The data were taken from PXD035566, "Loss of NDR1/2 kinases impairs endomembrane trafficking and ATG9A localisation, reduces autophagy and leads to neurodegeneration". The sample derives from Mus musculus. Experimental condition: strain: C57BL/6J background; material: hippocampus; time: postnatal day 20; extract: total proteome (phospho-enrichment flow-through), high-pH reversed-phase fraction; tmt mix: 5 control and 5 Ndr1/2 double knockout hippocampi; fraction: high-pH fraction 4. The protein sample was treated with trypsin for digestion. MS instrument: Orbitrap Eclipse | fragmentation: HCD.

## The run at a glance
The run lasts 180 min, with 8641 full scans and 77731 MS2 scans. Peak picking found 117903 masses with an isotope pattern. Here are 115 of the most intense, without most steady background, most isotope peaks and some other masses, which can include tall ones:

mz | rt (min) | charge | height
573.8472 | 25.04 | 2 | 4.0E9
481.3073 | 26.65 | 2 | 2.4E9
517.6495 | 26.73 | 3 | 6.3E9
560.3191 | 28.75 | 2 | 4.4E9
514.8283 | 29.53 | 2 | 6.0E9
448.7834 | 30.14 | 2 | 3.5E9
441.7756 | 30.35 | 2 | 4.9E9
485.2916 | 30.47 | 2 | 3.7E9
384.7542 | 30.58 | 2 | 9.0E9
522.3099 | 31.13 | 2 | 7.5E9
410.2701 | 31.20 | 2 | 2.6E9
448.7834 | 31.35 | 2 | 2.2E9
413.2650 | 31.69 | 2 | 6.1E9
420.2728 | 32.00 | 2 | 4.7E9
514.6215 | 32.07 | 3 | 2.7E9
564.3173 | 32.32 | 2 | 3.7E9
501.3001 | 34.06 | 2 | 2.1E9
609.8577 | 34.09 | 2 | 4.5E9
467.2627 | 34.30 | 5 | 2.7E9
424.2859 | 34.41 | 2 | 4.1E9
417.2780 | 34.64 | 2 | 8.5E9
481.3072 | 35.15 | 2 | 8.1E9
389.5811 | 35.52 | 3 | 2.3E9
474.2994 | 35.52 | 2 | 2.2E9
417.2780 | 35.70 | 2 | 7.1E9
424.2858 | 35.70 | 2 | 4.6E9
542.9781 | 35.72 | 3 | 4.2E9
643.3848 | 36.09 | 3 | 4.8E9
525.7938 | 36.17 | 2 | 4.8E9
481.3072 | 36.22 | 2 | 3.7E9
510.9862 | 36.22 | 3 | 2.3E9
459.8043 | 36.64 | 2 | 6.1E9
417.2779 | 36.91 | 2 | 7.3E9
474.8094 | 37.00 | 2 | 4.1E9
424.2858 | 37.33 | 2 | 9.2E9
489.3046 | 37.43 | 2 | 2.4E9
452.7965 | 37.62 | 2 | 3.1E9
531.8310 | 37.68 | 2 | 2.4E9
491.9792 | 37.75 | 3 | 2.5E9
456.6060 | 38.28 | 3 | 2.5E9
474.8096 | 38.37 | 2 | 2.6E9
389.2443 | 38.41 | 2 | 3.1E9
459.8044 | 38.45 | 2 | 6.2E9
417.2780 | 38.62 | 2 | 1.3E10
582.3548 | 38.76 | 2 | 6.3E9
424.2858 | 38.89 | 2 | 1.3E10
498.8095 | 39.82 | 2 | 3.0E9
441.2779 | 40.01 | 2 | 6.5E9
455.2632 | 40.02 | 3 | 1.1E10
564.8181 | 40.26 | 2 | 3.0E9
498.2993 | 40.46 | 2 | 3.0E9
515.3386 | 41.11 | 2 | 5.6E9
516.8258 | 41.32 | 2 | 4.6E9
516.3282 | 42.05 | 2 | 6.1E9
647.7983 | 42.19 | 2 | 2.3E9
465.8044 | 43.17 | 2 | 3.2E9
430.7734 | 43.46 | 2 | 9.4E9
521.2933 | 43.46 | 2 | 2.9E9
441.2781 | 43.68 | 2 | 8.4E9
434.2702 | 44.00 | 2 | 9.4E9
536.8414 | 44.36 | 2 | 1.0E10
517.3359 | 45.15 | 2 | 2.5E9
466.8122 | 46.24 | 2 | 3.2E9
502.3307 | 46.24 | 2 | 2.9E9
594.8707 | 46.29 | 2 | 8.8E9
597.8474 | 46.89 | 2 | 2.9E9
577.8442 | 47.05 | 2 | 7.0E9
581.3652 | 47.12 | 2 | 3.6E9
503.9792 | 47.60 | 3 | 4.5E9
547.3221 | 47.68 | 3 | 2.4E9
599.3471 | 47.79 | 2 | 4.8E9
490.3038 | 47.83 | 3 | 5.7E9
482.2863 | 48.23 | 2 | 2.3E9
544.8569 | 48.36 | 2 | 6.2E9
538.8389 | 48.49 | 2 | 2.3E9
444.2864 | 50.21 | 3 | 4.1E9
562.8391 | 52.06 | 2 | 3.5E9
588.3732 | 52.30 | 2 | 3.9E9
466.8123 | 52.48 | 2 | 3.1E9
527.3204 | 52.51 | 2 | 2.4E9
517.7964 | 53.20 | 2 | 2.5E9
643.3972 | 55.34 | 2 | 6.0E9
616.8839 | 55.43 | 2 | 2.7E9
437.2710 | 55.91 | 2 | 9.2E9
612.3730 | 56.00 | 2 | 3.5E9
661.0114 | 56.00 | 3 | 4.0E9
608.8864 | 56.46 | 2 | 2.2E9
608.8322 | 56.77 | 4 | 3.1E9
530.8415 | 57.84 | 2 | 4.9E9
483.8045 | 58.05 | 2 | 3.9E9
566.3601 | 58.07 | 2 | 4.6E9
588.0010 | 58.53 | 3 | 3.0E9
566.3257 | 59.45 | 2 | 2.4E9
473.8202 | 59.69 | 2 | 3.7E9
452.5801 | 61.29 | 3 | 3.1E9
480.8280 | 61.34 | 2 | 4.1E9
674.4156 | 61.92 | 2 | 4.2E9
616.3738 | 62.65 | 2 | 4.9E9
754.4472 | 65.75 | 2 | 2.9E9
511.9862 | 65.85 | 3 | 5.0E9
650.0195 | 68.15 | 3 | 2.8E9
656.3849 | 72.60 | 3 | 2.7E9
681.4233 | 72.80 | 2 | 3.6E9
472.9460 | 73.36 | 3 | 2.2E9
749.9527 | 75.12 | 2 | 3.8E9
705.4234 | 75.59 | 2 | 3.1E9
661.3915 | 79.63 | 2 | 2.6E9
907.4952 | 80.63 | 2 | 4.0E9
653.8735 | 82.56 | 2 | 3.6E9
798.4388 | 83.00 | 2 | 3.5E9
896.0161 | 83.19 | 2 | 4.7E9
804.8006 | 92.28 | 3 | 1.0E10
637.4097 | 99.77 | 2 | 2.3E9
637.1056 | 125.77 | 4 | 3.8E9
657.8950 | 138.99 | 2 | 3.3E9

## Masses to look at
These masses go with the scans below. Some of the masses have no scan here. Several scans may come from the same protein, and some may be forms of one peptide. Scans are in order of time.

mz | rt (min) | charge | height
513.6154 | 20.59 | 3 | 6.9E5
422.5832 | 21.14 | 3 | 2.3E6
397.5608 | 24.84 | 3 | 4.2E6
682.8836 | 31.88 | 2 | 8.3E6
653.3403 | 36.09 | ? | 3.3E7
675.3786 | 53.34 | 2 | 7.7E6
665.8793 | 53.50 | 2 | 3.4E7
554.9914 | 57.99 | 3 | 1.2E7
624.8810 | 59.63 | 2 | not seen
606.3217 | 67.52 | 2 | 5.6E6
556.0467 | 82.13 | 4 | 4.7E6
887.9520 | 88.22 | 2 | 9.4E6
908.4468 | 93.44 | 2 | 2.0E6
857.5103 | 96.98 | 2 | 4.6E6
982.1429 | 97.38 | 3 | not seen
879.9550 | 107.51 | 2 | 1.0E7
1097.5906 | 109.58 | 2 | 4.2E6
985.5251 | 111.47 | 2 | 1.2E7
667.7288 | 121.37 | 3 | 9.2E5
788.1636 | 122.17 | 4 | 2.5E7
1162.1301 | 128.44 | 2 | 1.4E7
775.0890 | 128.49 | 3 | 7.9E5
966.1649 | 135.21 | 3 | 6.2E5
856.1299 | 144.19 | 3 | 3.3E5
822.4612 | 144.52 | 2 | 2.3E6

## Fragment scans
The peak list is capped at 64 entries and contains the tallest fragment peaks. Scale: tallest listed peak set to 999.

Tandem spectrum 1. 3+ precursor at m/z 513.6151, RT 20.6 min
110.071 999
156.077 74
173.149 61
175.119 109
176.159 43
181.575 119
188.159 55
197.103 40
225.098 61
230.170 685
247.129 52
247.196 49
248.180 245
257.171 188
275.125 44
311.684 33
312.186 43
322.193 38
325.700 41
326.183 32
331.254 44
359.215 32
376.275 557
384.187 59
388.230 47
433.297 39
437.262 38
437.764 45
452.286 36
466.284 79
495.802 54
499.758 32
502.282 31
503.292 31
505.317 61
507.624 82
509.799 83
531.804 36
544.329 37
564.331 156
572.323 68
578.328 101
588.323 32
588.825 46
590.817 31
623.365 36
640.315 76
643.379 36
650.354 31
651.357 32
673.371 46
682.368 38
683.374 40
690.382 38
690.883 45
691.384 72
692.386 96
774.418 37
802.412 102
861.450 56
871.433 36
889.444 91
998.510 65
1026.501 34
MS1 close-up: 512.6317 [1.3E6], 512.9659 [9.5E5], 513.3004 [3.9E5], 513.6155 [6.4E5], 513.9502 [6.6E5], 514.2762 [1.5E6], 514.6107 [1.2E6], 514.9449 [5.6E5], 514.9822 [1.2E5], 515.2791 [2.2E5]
Matches: no peptide assigned

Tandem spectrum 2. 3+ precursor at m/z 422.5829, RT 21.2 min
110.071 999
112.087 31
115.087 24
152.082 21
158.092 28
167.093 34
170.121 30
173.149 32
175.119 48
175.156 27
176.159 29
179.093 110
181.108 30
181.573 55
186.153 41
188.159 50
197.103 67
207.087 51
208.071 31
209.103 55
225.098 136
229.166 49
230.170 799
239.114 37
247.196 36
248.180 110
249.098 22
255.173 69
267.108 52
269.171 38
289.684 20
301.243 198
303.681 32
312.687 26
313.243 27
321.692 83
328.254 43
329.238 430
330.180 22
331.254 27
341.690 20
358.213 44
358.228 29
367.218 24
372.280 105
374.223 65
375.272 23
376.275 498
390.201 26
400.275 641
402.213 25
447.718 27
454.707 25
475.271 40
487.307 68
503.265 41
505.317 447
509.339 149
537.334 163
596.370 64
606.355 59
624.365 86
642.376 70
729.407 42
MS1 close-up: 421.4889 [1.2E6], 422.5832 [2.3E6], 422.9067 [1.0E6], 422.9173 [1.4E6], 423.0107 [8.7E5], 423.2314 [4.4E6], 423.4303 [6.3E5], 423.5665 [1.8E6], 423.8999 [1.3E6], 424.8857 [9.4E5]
Matches:
1. [+229.1629]-VAHSHEK[+229.1629]	0.99
Source protein: Elongin-A (Eloa, Q8CB77)
Annotated peaks:
Imm-H 110.07
intact tag 230.17
b2 400.28
y1 376.28
y2 505.32
b1 329.24
a1 301.24
b3 537.33
a3 509.34
HS internal 225.10
a2 372.28
b4 624.37
y3(2+) 321.69
y3 642.38
y2-18 487.31
HS-28 internal 197.10
a4 596.37
b4-18 606.36
AH internal 209.10
HE internal 267.11
HS-18 internal 207.09
y4 729.41
b3(2+) 269.17
HE-28 internal 239.11
b4-18(2+) 303.68
AH-28 internal 181.11
b4(2+) 312.69
HE-18 internal 249.10

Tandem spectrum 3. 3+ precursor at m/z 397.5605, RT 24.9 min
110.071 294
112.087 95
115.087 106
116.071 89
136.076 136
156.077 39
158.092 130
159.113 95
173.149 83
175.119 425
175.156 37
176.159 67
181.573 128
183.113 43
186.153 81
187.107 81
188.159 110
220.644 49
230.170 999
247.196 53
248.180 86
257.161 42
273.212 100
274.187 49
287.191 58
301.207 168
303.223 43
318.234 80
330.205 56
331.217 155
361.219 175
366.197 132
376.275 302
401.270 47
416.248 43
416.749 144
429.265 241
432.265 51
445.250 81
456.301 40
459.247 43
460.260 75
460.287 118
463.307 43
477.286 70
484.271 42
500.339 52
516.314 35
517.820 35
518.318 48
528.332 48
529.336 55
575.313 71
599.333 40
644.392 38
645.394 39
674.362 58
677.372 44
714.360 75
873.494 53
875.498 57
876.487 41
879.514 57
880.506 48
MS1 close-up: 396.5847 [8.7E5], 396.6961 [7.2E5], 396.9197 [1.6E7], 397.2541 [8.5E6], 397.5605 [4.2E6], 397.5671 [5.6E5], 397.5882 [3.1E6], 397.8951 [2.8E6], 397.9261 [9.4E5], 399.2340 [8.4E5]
Matches:
1. [+229.1629]-TERDVSVR	0.99
Source protein: AP-2 complex subunit alpha-1 (Ap2a1, P17426) (or a close relative)
Annotated peaks:
intact tag 230.17
y1 175.12
y3 361.22
b1 331.22
b4(2+) 366.20
y1-17 158.09
y4 460.29
Imm-R-17 112.09
b4-17 714.36
b2 460.26
y5 575.31
a2 432.27
y2 274.19
a1 303.22
b6(2+) 459.25
y2-17 257.16
b3-17 599.33

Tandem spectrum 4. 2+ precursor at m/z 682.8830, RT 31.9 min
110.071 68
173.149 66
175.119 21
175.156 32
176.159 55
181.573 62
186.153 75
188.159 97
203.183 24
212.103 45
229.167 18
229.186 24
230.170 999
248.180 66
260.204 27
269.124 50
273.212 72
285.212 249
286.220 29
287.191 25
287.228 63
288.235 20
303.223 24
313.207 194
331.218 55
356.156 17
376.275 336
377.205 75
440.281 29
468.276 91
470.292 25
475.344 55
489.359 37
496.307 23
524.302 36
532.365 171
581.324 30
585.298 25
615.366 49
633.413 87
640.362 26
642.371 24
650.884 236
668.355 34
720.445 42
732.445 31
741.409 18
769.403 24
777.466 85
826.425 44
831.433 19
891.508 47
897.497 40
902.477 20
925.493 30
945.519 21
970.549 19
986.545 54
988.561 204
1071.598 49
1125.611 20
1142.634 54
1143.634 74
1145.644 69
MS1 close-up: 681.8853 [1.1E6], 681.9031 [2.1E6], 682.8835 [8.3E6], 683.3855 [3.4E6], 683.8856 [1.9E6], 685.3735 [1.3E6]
Matches:
1. [+229.1629]-M[+15.9949]PNGSTGVK[+229.1629]	0.99
Source protein: Heat shock 70 kDa protein 4L (Hspa4l, P48722)
Annotated peaks:
intact tag 230.17
y1 376.28
parent-64(2+) 650.88
y8 988.56
y3 532.37
y4 633.41
y6 777.47
b1 377.21
y2 475.34
PNG internal 269.12
y7 891.51
b7-64 826.43
y5 720.45
b3-64 524.30
b5-64 668.36
b4-64 581.32
b8-64 925.49
b6-64 769.40
y8-18 970.55
PNGS internal 356.16

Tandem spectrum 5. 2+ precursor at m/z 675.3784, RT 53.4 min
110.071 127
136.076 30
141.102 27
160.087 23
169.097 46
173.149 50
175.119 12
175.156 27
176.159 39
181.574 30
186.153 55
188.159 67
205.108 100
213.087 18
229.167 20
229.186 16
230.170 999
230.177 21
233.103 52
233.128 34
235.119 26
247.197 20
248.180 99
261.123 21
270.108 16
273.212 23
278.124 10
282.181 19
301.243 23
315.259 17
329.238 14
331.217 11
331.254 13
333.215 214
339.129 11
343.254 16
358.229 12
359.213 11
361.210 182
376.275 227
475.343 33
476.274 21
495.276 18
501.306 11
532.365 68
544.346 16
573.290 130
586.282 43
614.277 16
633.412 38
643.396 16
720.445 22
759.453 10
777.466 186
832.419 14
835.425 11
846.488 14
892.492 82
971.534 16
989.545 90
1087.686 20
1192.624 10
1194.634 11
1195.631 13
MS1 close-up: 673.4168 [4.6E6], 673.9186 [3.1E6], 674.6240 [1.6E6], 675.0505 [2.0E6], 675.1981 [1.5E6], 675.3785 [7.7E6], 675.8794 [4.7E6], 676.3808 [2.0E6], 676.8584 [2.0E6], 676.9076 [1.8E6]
Relative to scan 4, the neutral mass is about 15.01 Da lighter. Shared peaks include scan 4's y1, y2, y3, y4, y5 and y6.
Matches:
1. [+229.1629]-MPN[+0.9840]GSTGVK[+229.1629]	0.99
Source protein: Heat shock 70 kDa protein 4L (Hspa4l, P48722)
Annotated peaks:
intact tag 230.17
y1 376.28
a1 333.22
y6 777.47
b1 361.21
b3 573.29
y8 989.55
y7 892.49
y3 532.37
y4 633.41
y2 475.34
y5 720.45
y8(2+) 495.28
PN[+0.9840]G internal 270.11
y8-18 971.53
y6-18 759.45

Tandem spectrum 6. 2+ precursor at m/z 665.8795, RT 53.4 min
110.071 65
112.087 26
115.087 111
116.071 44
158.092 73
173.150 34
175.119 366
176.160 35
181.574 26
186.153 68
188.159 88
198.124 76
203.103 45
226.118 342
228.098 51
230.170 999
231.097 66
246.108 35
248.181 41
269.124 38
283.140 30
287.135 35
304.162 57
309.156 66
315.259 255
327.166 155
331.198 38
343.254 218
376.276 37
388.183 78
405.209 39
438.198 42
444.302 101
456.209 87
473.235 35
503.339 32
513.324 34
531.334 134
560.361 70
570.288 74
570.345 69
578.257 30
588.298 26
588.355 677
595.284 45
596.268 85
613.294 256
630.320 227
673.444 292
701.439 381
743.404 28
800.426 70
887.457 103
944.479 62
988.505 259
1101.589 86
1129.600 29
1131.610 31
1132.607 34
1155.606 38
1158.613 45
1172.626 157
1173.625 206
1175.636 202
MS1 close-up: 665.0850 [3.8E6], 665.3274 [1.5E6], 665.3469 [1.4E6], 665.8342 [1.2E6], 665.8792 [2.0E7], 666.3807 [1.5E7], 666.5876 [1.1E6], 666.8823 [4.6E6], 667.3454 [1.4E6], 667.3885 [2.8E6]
Matches:
1. [+229.1629]-ITSGIPQTER	0.99
Source protein: SAP domain-containing ribonucleoprotein (Sarnp, Q9D1J3)
Annotated peaks:
intact tag 230.17
b4 588.36
b5 701.44
y1 175.12
PQ internal 226.12
a5 673.44
y9 988.51
y5-17 613.29
a1 315.26
y5 630.32
b1 343.25
PQT internal 327.17
b3 531.33
y8 887.46
b2 444.30
PQTE internal 456.21
y3-17 388.18
PQ-28 internal 198.12
y1-17 158.09
a4 560.36
y7 800.43
b4-18 570.35
TE internal 231.10
PQT-18 internal 309.16
y2 304.16
TSG-18 internal 228.10
TE-28 internal 203.10
y3 405.21
TSG internal 246.11
y2-17 287.14
b3-18 513.32
a3 503.34
y6 743.40
Imm-R-17 112.09

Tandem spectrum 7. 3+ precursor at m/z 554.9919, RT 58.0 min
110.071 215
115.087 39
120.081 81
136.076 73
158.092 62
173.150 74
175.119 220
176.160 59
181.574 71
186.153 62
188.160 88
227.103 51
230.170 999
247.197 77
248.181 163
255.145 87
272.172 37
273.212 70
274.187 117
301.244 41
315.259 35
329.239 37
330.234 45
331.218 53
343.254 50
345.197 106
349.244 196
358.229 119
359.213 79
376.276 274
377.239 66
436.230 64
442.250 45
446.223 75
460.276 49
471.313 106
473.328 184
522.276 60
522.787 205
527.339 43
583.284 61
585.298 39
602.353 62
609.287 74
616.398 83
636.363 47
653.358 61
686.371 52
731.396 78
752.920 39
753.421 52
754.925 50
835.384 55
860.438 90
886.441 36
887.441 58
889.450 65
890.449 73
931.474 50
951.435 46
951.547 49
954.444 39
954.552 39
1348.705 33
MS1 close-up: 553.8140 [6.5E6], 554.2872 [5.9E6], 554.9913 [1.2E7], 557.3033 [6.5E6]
Matches:
1. [+229.1629]-QIMEEAVTRK[+229.1629]	0.99
Source protein: Small G protein signaling modulator 1 (Sgsm1, Q8BPQ7) (or a close relative)
Annotated peaks:
intact tag 230.17
y1 376.28
b1 358.23
b2 471.31
b5 860.44
y3-17 616.40
b4 731.40
b3 602.35
b6 931.47
a1 330.23

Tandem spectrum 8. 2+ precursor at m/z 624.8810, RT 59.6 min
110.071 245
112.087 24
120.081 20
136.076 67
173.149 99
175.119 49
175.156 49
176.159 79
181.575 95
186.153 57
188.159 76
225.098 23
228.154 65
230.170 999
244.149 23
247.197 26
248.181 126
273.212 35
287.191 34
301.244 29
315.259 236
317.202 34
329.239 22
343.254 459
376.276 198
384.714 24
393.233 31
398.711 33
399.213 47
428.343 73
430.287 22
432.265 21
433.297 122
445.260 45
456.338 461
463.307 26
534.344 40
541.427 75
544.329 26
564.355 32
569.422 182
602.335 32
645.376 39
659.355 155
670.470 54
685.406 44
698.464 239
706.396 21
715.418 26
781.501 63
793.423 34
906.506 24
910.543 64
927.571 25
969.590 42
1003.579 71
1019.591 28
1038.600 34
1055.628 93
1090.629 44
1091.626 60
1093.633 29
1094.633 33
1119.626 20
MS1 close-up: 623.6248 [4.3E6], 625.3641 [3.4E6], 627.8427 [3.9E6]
Matches:
1. [+229.1629]-LLSGDSAK[+229.1629]	0.85
2. [+229.1629]-LLNDTSK[+229.1629]	0.10
Different peptides fit this precursor.
Source protein: Elongin-A (Eloa, Q8CB77)
Annotated peaks, taking the likeliest candidate:
intact tag 230.17
b2 456.34
b1 343.25
a1 315.26
y1 376.28
a2 428.34
y3 534.34
y6 793.42
b5 715.42
y7 906.51
y2-17 430.29
y5 706.40

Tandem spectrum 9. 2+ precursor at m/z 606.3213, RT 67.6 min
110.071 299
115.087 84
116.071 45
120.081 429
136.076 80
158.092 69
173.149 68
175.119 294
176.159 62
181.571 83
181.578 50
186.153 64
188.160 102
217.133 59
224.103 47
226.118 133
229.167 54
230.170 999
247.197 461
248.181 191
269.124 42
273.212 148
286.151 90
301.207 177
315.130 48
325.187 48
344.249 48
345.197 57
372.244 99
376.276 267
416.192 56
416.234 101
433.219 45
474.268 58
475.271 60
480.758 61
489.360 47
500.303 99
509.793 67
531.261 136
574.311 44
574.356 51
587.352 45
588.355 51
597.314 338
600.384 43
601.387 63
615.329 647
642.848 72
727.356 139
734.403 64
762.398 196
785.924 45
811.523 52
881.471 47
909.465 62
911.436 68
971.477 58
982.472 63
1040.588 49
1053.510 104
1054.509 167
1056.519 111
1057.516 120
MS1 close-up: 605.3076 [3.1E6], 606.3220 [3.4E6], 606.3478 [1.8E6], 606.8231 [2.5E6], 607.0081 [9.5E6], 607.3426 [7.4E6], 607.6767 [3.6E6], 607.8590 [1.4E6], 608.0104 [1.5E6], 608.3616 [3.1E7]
Matches:
1. [+229.1629]-AAQDFFQR	0.99
Source protein: AP-2 complex subunit alpha-1 (Ap2a1, P17426)
Annotated peaks:
intact tag 230.17
b4 615.33
Imm-F 120.08
y4 597.31
y1 175.12
b5 762.40
b1 301.21
a1 273.21
b3 500.30
b2 372.24
y2-17 286.15
y1-17 158.09
y7 911.44
a5 734.40
b6 909.47
AQD internal 315.13
a2 344.25
a6 881.47
y3-17 433.22

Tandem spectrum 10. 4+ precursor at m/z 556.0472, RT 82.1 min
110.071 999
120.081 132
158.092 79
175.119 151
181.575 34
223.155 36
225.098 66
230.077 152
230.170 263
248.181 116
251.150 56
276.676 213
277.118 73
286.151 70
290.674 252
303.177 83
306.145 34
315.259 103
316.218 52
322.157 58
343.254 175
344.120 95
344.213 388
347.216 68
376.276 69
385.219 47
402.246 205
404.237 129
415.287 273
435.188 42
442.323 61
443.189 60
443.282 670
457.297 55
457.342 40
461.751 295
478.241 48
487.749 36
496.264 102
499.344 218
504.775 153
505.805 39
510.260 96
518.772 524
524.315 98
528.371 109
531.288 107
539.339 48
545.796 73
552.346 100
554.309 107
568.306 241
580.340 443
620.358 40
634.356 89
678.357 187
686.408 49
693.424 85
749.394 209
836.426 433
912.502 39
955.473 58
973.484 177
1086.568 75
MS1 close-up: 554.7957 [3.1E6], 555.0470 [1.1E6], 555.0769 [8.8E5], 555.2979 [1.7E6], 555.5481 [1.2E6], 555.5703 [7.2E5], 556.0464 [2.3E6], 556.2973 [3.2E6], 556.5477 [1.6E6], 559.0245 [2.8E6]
Matches:
1. [+229.1629]-NVHINDNVLHSAFEVGAR	0.99
Source protein: GDP-L-fucose synthase (Gfus, P23591)
Annotated peaks:
Imm-H 110.07
b2 443.28
b7(2+) 518.77
b3 580.34
y8 836.43
b1 344.21
b6(2+) 461.75
a2 415.29
intact tag 230.17
b3(2+) 290.67
b8(2+) 568.31
y7 749.39
y4 402.25
y6 678.36
y9 973.48
ND internal 230.08
y1 175.12
Imm-F 120.08
b5(2+) 404.24
y5 531.29
a3 552.35
y14(3+) 510.26
NDN internal 344.12
b4 693.42
y3 303.18
y1-17 158.09
y10 1086.57
FE internal 277.12
y3-17 286.15
b4(2+) 347.22
HS internal 225.10
NDNV internal 443.19
y9-18 955.47
HI internal 251.15
a1 316.22
y9-18(2+) 478.24
y4-17 385.22
SAFE internal 435.19
HI-28 internal 223.16
SAF internal 306.15

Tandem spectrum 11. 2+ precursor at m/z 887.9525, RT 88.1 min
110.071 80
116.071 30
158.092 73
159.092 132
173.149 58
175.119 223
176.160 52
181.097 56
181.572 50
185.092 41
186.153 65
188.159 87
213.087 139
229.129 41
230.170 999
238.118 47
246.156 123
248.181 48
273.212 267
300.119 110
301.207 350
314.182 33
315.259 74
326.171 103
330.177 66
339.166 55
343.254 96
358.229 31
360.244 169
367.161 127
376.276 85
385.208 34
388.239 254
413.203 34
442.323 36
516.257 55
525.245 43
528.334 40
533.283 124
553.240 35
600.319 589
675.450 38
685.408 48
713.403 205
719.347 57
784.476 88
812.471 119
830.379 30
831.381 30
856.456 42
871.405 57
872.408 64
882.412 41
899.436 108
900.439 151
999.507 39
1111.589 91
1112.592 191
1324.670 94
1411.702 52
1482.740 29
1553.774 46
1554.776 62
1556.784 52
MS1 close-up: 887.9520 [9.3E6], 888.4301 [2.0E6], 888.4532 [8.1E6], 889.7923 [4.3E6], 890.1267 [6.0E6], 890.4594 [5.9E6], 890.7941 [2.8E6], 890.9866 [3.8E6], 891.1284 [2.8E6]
Matches:
1. [+229.1629]-ASPDLVPM[+15.9949]GEWTAR	0.99
Source protein: AP-2 complex subunit alpha-1 (Ap2a1, P17426)
Annotated peaks:
intact tag 230.17
b4 600.32
b1 301.21
a1 273.21
b2 388.24
y1 175.12
b5 713.40
a2 360.24
PD internal 213.09
Imm-W 159.09
y4 533.28
y2 246.16
b6 812.47
SPD internal 300.12
y8-64 899.44
PDL internal 326.17
y10-64 1111.59
a6 784.48
y1-17 158.09
y3-17 330.18
y6 719.35
y4-17 516.26
a5 685.41
y2-17 229.13
SP internal 185.09
SPDL internal 413.20

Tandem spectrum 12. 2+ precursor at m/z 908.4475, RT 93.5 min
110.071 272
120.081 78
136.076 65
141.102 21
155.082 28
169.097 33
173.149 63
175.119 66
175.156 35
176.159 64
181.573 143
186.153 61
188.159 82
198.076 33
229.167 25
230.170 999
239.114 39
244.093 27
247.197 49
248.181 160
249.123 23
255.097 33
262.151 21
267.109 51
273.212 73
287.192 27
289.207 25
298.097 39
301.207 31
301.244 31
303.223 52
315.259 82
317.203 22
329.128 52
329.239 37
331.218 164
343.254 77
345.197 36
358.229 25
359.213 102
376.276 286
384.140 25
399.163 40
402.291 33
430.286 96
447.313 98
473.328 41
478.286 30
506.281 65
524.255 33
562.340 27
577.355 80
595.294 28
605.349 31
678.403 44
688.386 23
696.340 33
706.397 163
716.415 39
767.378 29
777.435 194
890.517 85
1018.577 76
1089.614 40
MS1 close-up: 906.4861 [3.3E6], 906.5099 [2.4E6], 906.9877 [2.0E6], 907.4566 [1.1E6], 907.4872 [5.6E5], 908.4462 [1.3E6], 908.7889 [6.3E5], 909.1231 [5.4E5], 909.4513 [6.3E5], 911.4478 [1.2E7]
Matches:
1. [+229.1629]-TVFEALQAPAC[+57.0215]HEN	0.99
Source protein: AP-2 complex subunit alpha-1 (Ap2a1, P17426) (or a close relative)
Annotated peaks:
intact tag 230.17
Imm-H 110.07
b5 777.44
b1 331.22
b4 706.40
b2 430.29
b6 890.52
b3 577.36
Imm-F 120.08
b7 1018.58
PAC[+57.0215] internal 329.13
a1 303.22
a4 678.40
b8 1089.61
y3 399.16
a2 402.29
y2-18 244.09
b4-18 688.39

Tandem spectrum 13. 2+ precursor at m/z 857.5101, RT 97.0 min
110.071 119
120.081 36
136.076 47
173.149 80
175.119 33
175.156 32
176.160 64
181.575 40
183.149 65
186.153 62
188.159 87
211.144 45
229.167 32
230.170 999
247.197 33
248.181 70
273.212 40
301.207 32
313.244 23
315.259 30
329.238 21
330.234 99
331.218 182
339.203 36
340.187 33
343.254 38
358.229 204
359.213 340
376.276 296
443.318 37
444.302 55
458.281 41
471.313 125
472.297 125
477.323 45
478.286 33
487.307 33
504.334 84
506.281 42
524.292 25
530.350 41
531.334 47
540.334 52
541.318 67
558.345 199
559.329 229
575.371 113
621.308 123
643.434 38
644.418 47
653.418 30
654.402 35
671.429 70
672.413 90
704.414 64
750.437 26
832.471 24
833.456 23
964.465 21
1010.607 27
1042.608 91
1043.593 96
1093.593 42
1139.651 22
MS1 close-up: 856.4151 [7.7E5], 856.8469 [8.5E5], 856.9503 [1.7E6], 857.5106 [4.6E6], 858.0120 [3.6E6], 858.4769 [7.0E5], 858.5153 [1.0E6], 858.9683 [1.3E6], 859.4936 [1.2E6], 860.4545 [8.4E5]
Matches:
1. [+229.1629]-QLSLPLQ[+0.9840]EAQK[+229.1629]	0.95
Source protein: AP-2 complex subunit alpha-1 (Ap2a1, P17426)
Annotated peaks:
intact tag 230.17
y1 376.28
b1 358.23
b3 558.35
b2 471.31
y3 575.37
a1 330.23
y7 1043.59
y2 504.33
b4 671.43
b3-17 541.32
y4 704.41
b3-18 540.33
a3 530.35
a4 643.43
a2 443.32
b4-17 654.40
y2-17 487.31
PLQ[+0.9840] internal 340.19
b4-18 653.42
b7 1010.61
y5 833.46
b8 1139.65

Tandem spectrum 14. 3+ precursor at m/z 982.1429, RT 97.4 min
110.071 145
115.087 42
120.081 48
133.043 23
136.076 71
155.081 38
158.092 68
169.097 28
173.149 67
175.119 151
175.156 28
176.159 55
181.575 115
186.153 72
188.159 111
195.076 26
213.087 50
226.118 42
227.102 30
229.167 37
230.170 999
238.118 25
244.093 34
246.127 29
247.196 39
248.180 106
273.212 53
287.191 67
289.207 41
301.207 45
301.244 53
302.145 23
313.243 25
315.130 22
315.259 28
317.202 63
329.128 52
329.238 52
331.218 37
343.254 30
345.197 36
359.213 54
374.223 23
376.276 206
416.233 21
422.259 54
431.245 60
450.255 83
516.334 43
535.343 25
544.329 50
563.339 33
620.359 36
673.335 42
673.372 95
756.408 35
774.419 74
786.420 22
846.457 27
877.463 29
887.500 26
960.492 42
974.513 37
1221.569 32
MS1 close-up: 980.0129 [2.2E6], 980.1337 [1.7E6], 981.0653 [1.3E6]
Matches:
1. [+229.1629]-SGGIETIANEYSDRC[+57.0215]TPAC[+57.0215]ISLGSR at M+1	0.90
Source protein: Heat shock 70 kDa protein 4L (Hspa4l, P48722)
Annotated peaks:
intact tag 230.17
y1 175.12
b5 673.37
b6 774.42
Imm-Y 136.08
y1-17 158.09
b1 317.20
b3 431.25
PAC[+57.0215] internal 329.13
b4 544.33
a4 516.33
y9 960.49
a1 289.21
b6-18 756.41
y11 1221.57
b7 887.50
b2 374.22
Imm-C(cam) 133.04
y3-17 302.15
ANE internal 315.13

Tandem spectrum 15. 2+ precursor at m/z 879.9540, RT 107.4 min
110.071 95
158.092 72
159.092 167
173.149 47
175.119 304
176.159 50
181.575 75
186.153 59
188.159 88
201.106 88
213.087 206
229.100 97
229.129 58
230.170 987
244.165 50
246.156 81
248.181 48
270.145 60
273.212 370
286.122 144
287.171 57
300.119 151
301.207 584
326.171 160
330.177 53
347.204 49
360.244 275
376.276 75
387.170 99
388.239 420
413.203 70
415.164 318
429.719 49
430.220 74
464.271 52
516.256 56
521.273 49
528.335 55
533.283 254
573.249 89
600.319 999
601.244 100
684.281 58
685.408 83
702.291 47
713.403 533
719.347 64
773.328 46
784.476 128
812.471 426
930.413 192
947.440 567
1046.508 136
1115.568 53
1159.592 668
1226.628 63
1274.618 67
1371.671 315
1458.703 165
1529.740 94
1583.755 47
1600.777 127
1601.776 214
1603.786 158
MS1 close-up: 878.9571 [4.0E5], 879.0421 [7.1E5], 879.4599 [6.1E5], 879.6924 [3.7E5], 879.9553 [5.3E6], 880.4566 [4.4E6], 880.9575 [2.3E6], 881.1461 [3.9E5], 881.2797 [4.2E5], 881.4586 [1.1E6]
Relative to scan 11, the neutral mass is about 16.00 Da lighter. The peaks in common include that scan's b2, b4, b5, b6, y1, y2, y4 and y6.
Matches:
1. [+229.1629]-ASPDLVPMGEWTAR	0.99
Source protein: AP-2 complex subunit alpha-1 (Ap2a1, P17426)
Annotated peaks:
b4 600.32
intact tag 230.17
y10 1159.59
b1 301.21
y8 947.44
b5 713.40
b6 812.47
b2 388.24
a1 273.21
PMGE internal 415.16
y12 1371.67
y1 175.12
a2 360.24
y4 533.28
PD internal 213.09
y8-17 930.41
Imm-W 159.09
y13 1458.70
PDL internal 326.17
SPD internal 300.12
PMG internal 286.12
y9 1046.51
a6 784.48
PMGEW internal 601.24
PM internal 229.10
PM-28 internal 201.11
a5 685.41
y2 246.16
y1-17 158.09
SPDL internal 413.20
y11 1274.62
y6 719.35
b10 1226.63
y2-17 229.13
y4-17 516.26
y3-17 330.18
y3 347.20
PMGEWT internal 702.29

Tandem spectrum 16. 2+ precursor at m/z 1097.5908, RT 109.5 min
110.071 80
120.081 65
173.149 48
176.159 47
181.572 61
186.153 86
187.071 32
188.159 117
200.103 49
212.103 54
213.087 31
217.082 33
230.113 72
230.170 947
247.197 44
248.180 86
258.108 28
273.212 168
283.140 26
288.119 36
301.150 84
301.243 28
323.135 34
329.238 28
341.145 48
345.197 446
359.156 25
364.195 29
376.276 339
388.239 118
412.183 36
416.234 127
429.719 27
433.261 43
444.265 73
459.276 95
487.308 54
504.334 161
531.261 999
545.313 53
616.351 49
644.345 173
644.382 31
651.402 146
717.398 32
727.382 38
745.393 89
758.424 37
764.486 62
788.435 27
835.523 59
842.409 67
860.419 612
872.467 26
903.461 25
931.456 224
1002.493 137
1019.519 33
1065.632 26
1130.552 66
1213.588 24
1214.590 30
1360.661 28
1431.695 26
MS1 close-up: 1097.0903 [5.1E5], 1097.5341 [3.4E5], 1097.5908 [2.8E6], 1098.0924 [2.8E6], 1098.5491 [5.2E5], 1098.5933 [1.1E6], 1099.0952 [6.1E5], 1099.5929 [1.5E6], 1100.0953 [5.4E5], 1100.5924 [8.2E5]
Matches:
1. [+229.1629]-DADLTDAAQTQALFQK[+229.1629]	0.99
Source protein: GDP-L-fucose synthase (Gfus, P23591)
Annotated peaks:
b3 531.26
intact tag 230.17
b6 860.42
b1 345.20
y1 376.28
b7 931.46
b4 644.35
y2 504.33
y3 651.40
b8 1002.49
b2 416.23
a2 388.24
b5 745.39
AQT internal 301.15
QT internal 230.11
b6-18 842.41
b9 1130.55
Imm-F 120.08
y4 764.49
y5 835.52
y2-17 487.31
QT-18 internal 212.10
a4 616.35
AQ internal 200.10
b5-18 727.38
TDA internal 288.12
TD internal 217.08
a5 717.40
AD internal 187.07
b10-18 13C 1214.59
DAA internal 258.11
AQT-18 internal 283.14
TDAA internal 359.16
a7 903.46
b10-18 1213.59

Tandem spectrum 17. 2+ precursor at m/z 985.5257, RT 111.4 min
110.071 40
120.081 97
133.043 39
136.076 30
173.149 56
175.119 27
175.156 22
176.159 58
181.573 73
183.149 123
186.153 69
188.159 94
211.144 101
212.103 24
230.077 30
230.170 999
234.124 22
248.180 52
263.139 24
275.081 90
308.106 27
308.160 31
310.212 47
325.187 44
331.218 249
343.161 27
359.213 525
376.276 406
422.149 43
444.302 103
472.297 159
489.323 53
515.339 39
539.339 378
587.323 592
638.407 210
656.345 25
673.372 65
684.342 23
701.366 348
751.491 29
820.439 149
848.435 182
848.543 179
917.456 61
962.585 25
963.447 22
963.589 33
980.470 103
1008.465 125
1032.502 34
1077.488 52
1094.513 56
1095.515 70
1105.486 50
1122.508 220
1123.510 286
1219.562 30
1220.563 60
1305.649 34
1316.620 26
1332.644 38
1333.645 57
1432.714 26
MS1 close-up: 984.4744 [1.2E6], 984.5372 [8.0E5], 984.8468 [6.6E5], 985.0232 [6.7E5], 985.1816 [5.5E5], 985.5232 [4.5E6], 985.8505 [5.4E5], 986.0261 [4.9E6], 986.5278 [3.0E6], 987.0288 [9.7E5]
Matches:
1. [+229.1629]-ELDNFC[+57.0215]NPIVYK[+229.1629]	0.99
Source protein: Heat shock 70 kDa protein 4L (Hspa4l, P48722)
Annotated peaks:
intact tag 230.17
b3 587.32
b1 359.21
y1 376.28
y2 539.34
b4 701.37
b7 13C 1123.51
a1 331.22
b7 1122.51
y3 638.41
b5 848.44
y5 848.54
b2 472.30
a5 820.44
b6 1008.47
PI-28 internal 183.15
a2 444.30
a6 980.47
PI internal 211.14
Imm-F 120.08
C[+57.0215]N internal 275.08
a7 13C 1095.52
a4 673.37
b9 13C 1333.65
a7 1094.51
b7-17 1105.49
PIV internal 310.21
NPI internal 325.19
NFC[+57.0215] internal 422.15
Imm-C(cam) 133.04
b9 1332.64
DN internal 230.08
b8 1219.56
Imm-Y 136.08
y4 751.49
LDN internal 343.16
FC[+57.0215] internal 308.11
y6 962.59
VY internal 263.14
NP internal 212.10
b4-17 684.34

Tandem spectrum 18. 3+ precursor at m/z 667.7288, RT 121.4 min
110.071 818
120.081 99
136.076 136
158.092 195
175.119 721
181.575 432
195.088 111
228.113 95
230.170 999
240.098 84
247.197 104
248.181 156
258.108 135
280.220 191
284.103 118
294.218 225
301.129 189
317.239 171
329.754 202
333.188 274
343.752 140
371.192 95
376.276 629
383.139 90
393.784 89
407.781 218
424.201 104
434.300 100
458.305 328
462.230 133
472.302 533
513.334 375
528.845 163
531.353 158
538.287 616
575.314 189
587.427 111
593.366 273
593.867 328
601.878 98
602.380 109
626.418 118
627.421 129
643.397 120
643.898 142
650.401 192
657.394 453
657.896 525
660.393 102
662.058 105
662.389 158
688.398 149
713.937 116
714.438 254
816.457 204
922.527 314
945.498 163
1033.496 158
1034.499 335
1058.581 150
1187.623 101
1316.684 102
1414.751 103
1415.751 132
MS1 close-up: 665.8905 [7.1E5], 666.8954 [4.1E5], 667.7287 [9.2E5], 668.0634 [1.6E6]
Matches:
1. [+229.1629]-K[+229.1629]VQELEQLIESAR	0.99
Source protein: Small G protein signaling modulator 1 (Sgsm1, Q8BPQ7)
Annotated peaks:
intact tag 230.17
y1 175.12
b4(2+) 472.30
b7(2+) 13C 657.90
b7(2+) 657.39
b6(2+) 13C 593.87
y3 333.19
b6(2+) 593.37
b1(2+) 294.22
b3(2+) 407.78
y7 816.46
y1-17 158.09
y5 575.31
b5(2+) 528.85
y8 945.50
parent-17(3+) 13C 662.39
y9 1058.58
y6 688.40
b2(2+) 343.75
y4 462.23
y12 13C 1415.75
b8(2+) 713.94
b1 587.43
parent-17(3+) 662.06
y12 1414.75
y10 1187.62
QEL internal 371.19

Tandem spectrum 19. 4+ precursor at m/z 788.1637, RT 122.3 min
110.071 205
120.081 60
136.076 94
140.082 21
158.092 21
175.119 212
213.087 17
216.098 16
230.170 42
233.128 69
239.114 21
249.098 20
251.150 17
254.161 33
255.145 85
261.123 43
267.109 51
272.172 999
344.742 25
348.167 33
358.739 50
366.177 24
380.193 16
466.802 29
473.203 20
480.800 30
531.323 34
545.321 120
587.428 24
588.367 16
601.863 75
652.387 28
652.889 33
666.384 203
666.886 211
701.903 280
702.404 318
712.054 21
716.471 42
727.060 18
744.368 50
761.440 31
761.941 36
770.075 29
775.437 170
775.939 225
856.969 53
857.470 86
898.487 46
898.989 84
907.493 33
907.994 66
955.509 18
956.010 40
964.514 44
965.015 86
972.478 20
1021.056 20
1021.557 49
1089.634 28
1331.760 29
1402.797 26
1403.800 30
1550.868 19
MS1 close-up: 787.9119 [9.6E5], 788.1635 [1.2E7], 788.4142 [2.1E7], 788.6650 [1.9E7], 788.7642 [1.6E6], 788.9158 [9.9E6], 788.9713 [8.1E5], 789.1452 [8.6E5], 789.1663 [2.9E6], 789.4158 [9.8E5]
Matches:
1. [+229.1629]-K[+229.1629]EPFELEAFYTNLHEVPYPDPR	0.99
Source protein: Heat shock 70 kDa protein 4L (Hspa4l, P48722)
Annotated peaks:
y2 272.17
b8(2+) 13C 702.40
b8(2+) 701.90
b9(2+) 13C 775.94
y1 175.12
b7(2+) 13C 666.89
Imm-H 110.07
b7(2+) 666.38
b9(2+) 775.44
b5(2+) 545.32
Imm-Y 136.08
b10(2+) 13C 857.47
b12(2+) 13C 965.02
y2-17 255.15
b11-18(2+) 13C 898.99
b6(2+) 601.86
PY-28 internal 233.13
b11(2+) 13C 907.99
Imm-F 120.08
b10(2+) 856.97
HE internal 267.11
b2(2+) 358.74
y6 744.37
b11-18(2+) 898.49
b12(2+) 964.51
PY internal 261.12
b2 716.47
intact tag 230.17
b12-17(2+) 956.01
y2-18 254.16
HEV-18 internal 348.17
b11(2+) 907.49
b8 13C 1403.80
b4(2+) 480.80
b7 1331.76
b5 1089.63
b8 1402.80
HEV internal 366.18
b1 587.43
HE-28 internal 239.11
y1-17 158.09
HE-18 internal 249.10
PYPD internal 473.20
y8 972.48
b13(2+) 1021.06
b12-18(2+) 955.51
LH internal 251.15
PD internal 213.09
LHE internal 380.19
TN internal 216.10

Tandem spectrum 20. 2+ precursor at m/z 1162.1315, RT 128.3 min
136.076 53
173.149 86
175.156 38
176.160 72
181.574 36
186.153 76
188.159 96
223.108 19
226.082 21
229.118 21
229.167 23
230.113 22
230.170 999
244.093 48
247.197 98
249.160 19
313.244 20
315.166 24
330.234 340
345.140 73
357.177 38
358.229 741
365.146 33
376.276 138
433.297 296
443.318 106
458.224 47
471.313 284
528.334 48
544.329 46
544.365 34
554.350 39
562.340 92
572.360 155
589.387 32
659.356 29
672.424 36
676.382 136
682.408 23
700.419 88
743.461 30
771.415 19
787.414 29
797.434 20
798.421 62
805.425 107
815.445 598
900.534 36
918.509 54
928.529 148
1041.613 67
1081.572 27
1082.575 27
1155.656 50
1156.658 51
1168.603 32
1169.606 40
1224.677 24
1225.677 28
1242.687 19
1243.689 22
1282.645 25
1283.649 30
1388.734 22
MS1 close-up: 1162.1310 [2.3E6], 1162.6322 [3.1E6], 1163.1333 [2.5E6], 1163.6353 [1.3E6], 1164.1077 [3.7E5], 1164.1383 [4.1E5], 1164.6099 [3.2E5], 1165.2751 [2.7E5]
Matches:
1. [+229.1629]-QLTQDLLNSYIENEGK[+229.1629]	0.99
Source protein: Heat shock 70 kDa protein 4L (Hspa4l, P48722)
Annotated peaks:
intact tag 230.17
b1 358.23
b5 815.45
a1 330.23
y2 433.30
b2 471.31
b3 572.36
b6 928.53
y1 376.28
y4 676.38
y5 805.43
a2 443.32
y3 562.34
b4 700.42
TQD internal 345.14
b7 1041.61
b5-17 798.42
y6 918.51
Imm-Y 136.08
b8 13C 1156.66
b8 1155.66
QD internal 244.09
LTQD internal 458.22
y3-18 544.33
y8 13C 1169.61
b3-18 554.35
QDL internal 357.18
a6 900.53
a4 672.42
a3 544.37
NSY internal 365.15
y8 1168.60
y9 13C 1283.65
y5-18 787.41
y4-17 659.36
b9-18 13C 1225.68
y7 13C 1082.58
y7 1081.57
y9 1282.65
LNS internal 315.17
b9-18 1224.68
b4-18 682.41
TQ internal 230.11
b10-17 1388.73
b9 13C 1243.69
DL internal 229.12
b5-18 797.43
b9 1242.69

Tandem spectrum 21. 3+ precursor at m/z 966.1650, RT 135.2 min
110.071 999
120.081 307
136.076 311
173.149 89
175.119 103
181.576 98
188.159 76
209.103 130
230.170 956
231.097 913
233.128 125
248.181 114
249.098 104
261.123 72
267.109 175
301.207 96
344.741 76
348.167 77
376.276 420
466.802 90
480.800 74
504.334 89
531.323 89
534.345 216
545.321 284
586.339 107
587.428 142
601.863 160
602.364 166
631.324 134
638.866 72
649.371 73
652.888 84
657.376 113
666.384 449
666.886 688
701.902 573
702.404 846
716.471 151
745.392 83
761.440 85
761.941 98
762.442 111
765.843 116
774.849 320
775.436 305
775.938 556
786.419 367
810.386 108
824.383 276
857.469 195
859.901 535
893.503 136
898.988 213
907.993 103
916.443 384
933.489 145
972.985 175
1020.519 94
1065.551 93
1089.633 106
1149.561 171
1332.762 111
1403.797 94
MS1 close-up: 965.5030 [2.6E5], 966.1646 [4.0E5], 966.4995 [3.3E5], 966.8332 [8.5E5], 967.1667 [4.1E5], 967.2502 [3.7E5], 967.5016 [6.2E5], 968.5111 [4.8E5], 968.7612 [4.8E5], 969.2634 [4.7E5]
Compared with scan 19, the neutral mass is about 253.15 Da lighter. Recurring here: that scan's b2, b4(2+), b5, b5(2+), b6(2+), b7(2+), b8(2+) and b9(2+).
Matches:
1. [+229.1629]-K[+229.1629]EPFELEAFYTNLHEVPYPD	0.85
Source protein: Heat shock 70 kDa protein 4L (Hspa4l, P48722)
Annotated peaks:
Imm-H 110.07
intact tag 230.17
y2 231.10
b8(2+) 13C 702.40
b7(2+) 13C 666.89
b8(2+) 701.90
b9(2+) 13C 775.94
b7(2+) 666.38
y13-17(2+) 774.85
Imm-Y 136.08
Imm-F 120.08
b9(2+) 775.44
b5(2+) 545.32
b6(2+) 13C 602.36
b6(2+) 601.86
b2 716.47
b1 587.43
b7-18(2+) 657.38
b5 1089.63
b4(2+) 480.80

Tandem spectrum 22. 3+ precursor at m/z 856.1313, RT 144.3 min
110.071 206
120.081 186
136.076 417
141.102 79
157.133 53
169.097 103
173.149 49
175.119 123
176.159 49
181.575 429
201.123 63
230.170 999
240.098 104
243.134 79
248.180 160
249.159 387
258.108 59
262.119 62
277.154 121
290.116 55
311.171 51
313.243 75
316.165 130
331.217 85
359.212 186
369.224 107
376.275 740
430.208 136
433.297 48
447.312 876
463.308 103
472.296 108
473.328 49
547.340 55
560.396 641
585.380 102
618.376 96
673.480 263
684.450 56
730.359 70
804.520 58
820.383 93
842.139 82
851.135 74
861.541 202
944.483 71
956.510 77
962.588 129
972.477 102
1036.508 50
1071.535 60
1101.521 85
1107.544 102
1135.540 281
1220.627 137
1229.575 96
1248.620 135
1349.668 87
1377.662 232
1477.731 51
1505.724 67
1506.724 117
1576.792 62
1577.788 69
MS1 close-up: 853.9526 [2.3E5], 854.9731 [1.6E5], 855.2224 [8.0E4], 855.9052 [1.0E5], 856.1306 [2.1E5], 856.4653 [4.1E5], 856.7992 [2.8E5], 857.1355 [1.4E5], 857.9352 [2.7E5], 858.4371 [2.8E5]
Matches:
1. YLEEERPFAIEQVTGMLLAK[+229.1629]	0.99
Source protein: Heat shock 70 kDa protein 4L (Hspa4l, P48722)
Annotated peaks:
intact tag 230.17
y2 447.31
y1 376.28
y3 560.40
Imm-Y 136.08
a2 249.16
b9 1135.54
y4 673.48
b11 1377.66
y6 861.54
Imm-F 120.08
a10 1220.63
b10 1248.62
PFA internal 316.17
y7 962.59
b2 277.15
b12 13C 1506.72
EQ-18 internal 240.10
a9 1107.54
b6 820.38
a11 1349.67
LE internal 243.13
b12 1505.72
VT internal 201.12
EQ internal 258.11
y5 804.52
TGM internal 290.12
a12 1477.73

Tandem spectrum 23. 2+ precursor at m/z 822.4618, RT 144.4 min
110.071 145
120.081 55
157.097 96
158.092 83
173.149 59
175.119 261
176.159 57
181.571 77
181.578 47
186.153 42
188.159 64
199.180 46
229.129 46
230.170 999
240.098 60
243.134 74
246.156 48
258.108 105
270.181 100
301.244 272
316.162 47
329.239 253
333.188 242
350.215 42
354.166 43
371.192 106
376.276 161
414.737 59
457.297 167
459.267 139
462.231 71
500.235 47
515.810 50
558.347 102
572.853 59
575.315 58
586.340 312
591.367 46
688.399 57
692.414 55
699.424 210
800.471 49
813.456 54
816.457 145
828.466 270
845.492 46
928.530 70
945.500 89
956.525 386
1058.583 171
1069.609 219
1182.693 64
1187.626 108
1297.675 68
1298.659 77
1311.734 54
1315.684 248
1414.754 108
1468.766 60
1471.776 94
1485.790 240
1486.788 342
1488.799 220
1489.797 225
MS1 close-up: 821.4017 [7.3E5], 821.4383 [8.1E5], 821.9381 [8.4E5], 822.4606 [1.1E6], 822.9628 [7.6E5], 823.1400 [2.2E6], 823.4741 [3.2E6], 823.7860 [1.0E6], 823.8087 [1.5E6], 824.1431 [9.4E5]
Against scan 18, the neutral mass is about 357.26 Da lighter. The peaks in common include that scan's y3, y4, y5, y6, y7, y8, y9 and y10.
Matches:
1. [+229.1629]-VQELEQLIESAR	0.99
Source protein: Small G protein signaling modulator 1 (Sgsm1, Q8BPQ7)
Annotated peaks:
intact tag 230.17
b6 956.53
b3 586.34
a1 301.24
b5 828.47
y1 175.12
b1 329.24
y11 1315.68
y3 333.19
b7 1069.61
b4 699.42
y9 1058.58
b2 457.30
y7 816.46
y10 1187.63
QEL internal 371.19
QE internal 258.11
a3 558.35
y8 945.50
y1-17 158.09
y11-17 1298.66
EL internal 243.13
y4 462.23
a6 928.53
y11-18 1297.68
b8 1182.69
QE-18 internal 240.10
y5 575.32
y6 688.40
b9 1311.73
parent-18(2+) 813.46
a5 800.47
y2 246.16
y3-17 316.16
QELE internal 500.24
y2-17 229.13

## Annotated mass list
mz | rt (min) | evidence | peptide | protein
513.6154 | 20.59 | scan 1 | no label | -
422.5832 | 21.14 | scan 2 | [+229.1629]-VAHSHEK[+229.1629] | Eloa
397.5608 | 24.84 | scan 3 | [+229.1629]-TERDVSVR | Ap2a1 (or a close relative)
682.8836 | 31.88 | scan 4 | [+229.1629]-M[+15.9949]PNGSTGVK[+229.1629] | Hspa4l
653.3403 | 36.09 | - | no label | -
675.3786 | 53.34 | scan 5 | [+229.1629]-MPN[+0.9840]GSTGVK[+229.1629] | Hspa4l
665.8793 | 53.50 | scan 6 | [+229.1629]-ITSGIPQTER | Sarnp
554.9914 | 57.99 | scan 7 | [+229.1629]-QIMEEAVTRK[+229.1629] | Sgsm1 (or a close relative)
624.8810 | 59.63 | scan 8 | [+229.1629]-LLSGDSAK[+229.1629] | Eloa
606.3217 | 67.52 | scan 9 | [+229.1629]-AAQDFFQR | Ap2a1
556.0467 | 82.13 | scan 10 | [+229.1629]-NVHINDNVLHSAFEVGAR | Gfus
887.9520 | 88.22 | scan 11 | [+229.1629]-ASPDLVPM[+15.9949]GEWTAR | Ap2a1
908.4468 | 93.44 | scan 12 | [+229.1629]-TVFEALQAPAC[+57.0215]HEN | Ap2a1 (or a close relative)
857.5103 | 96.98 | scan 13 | [+229.1629]-QLSLPLQ[+0.9840]EAQK[+229.1629] | Ap2a1
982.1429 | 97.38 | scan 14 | [+229.1629]-SGGIETIANEYSDRC[+57.0215]TPAC[+57.0215]ISLGSR at M+1 | Hspa4l
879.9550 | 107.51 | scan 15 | [+229.1629]-ASPDLVPMGEWTAR | Ap2a1
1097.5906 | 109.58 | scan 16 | [+229.1629]-DADLTDAAQTQALFQK[+229.1629] | Gfus
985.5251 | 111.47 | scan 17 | [+229.1629]-ELDNFC[+57.0215]NPIVYK[+229.1629] | Hspa4l
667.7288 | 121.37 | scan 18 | [+229.1629]-K[+229.1629]VQELEQLIESAR | Sgsm1
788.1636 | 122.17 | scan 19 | [+229.1629]-K[+229.1629]EPFELEAFYTNLHEVPYPDPR | Hspa4l
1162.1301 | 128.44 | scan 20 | [+229.1629]-QLTQDLLNSYIENEGK[+229.1629] | Hspa4l
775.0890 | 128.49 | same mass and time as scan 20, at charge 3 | [+229.1629]-QLTQDLLNSYIENEGK[+229.1629] | Hspa4l
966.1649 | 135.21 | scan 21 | [+229.1629]-K[+229.1629]EPFELEAFYTNLHEVPYPD | Hspa4l
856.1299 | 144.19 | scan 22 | YLEEERPFAIEQVTGMLLAK[+229.1629] | Hspa4l
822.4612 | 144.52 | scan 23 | [+229.1629]-VQELEQLIESAR | Sgsm1

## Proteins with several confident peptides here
- Scans 2 and 8: 2 peptides of Elongin-A (Eloa, Q8CB77). These scans cover residues 145-151 and 278-285 of its 773 residues.
- Scans 3, 9, 11, 12, 13 and 15: 5 peptides of AP-2 complex subunit alpha-1 (Ap2a1, P17426). These scans cover residues 178-191, 379-386, 482-495, 871-878 and 881-891 of its 977 residues. 2 of the peptides could also come from a close relative.
- Scans 4, 5, 14, 17, 19, 20, 21 and 22: 7 peptides of Heat shock 70 kDa protein 4L (Hspa4l, P48722). These scans cover residues 20-44, 94-102, 105-124, 437-458, 591-606 and 777-788 of its 838 residues.
- Scans 7, 18 and 23: 3 peptides of Small G protein signaling modulator 1 (Sgsm1, Q8BPQ7). These scans cover residues 24-33 and 90-102 of its 1093 residues. 1 of the peptides could also come from a close relative.
- Scans 10 and 16: 2 peptides of GDP-L-fucose synthase (Gfus, P23591). These scans cover residues 45-60 and 90-107 of its 321 residues.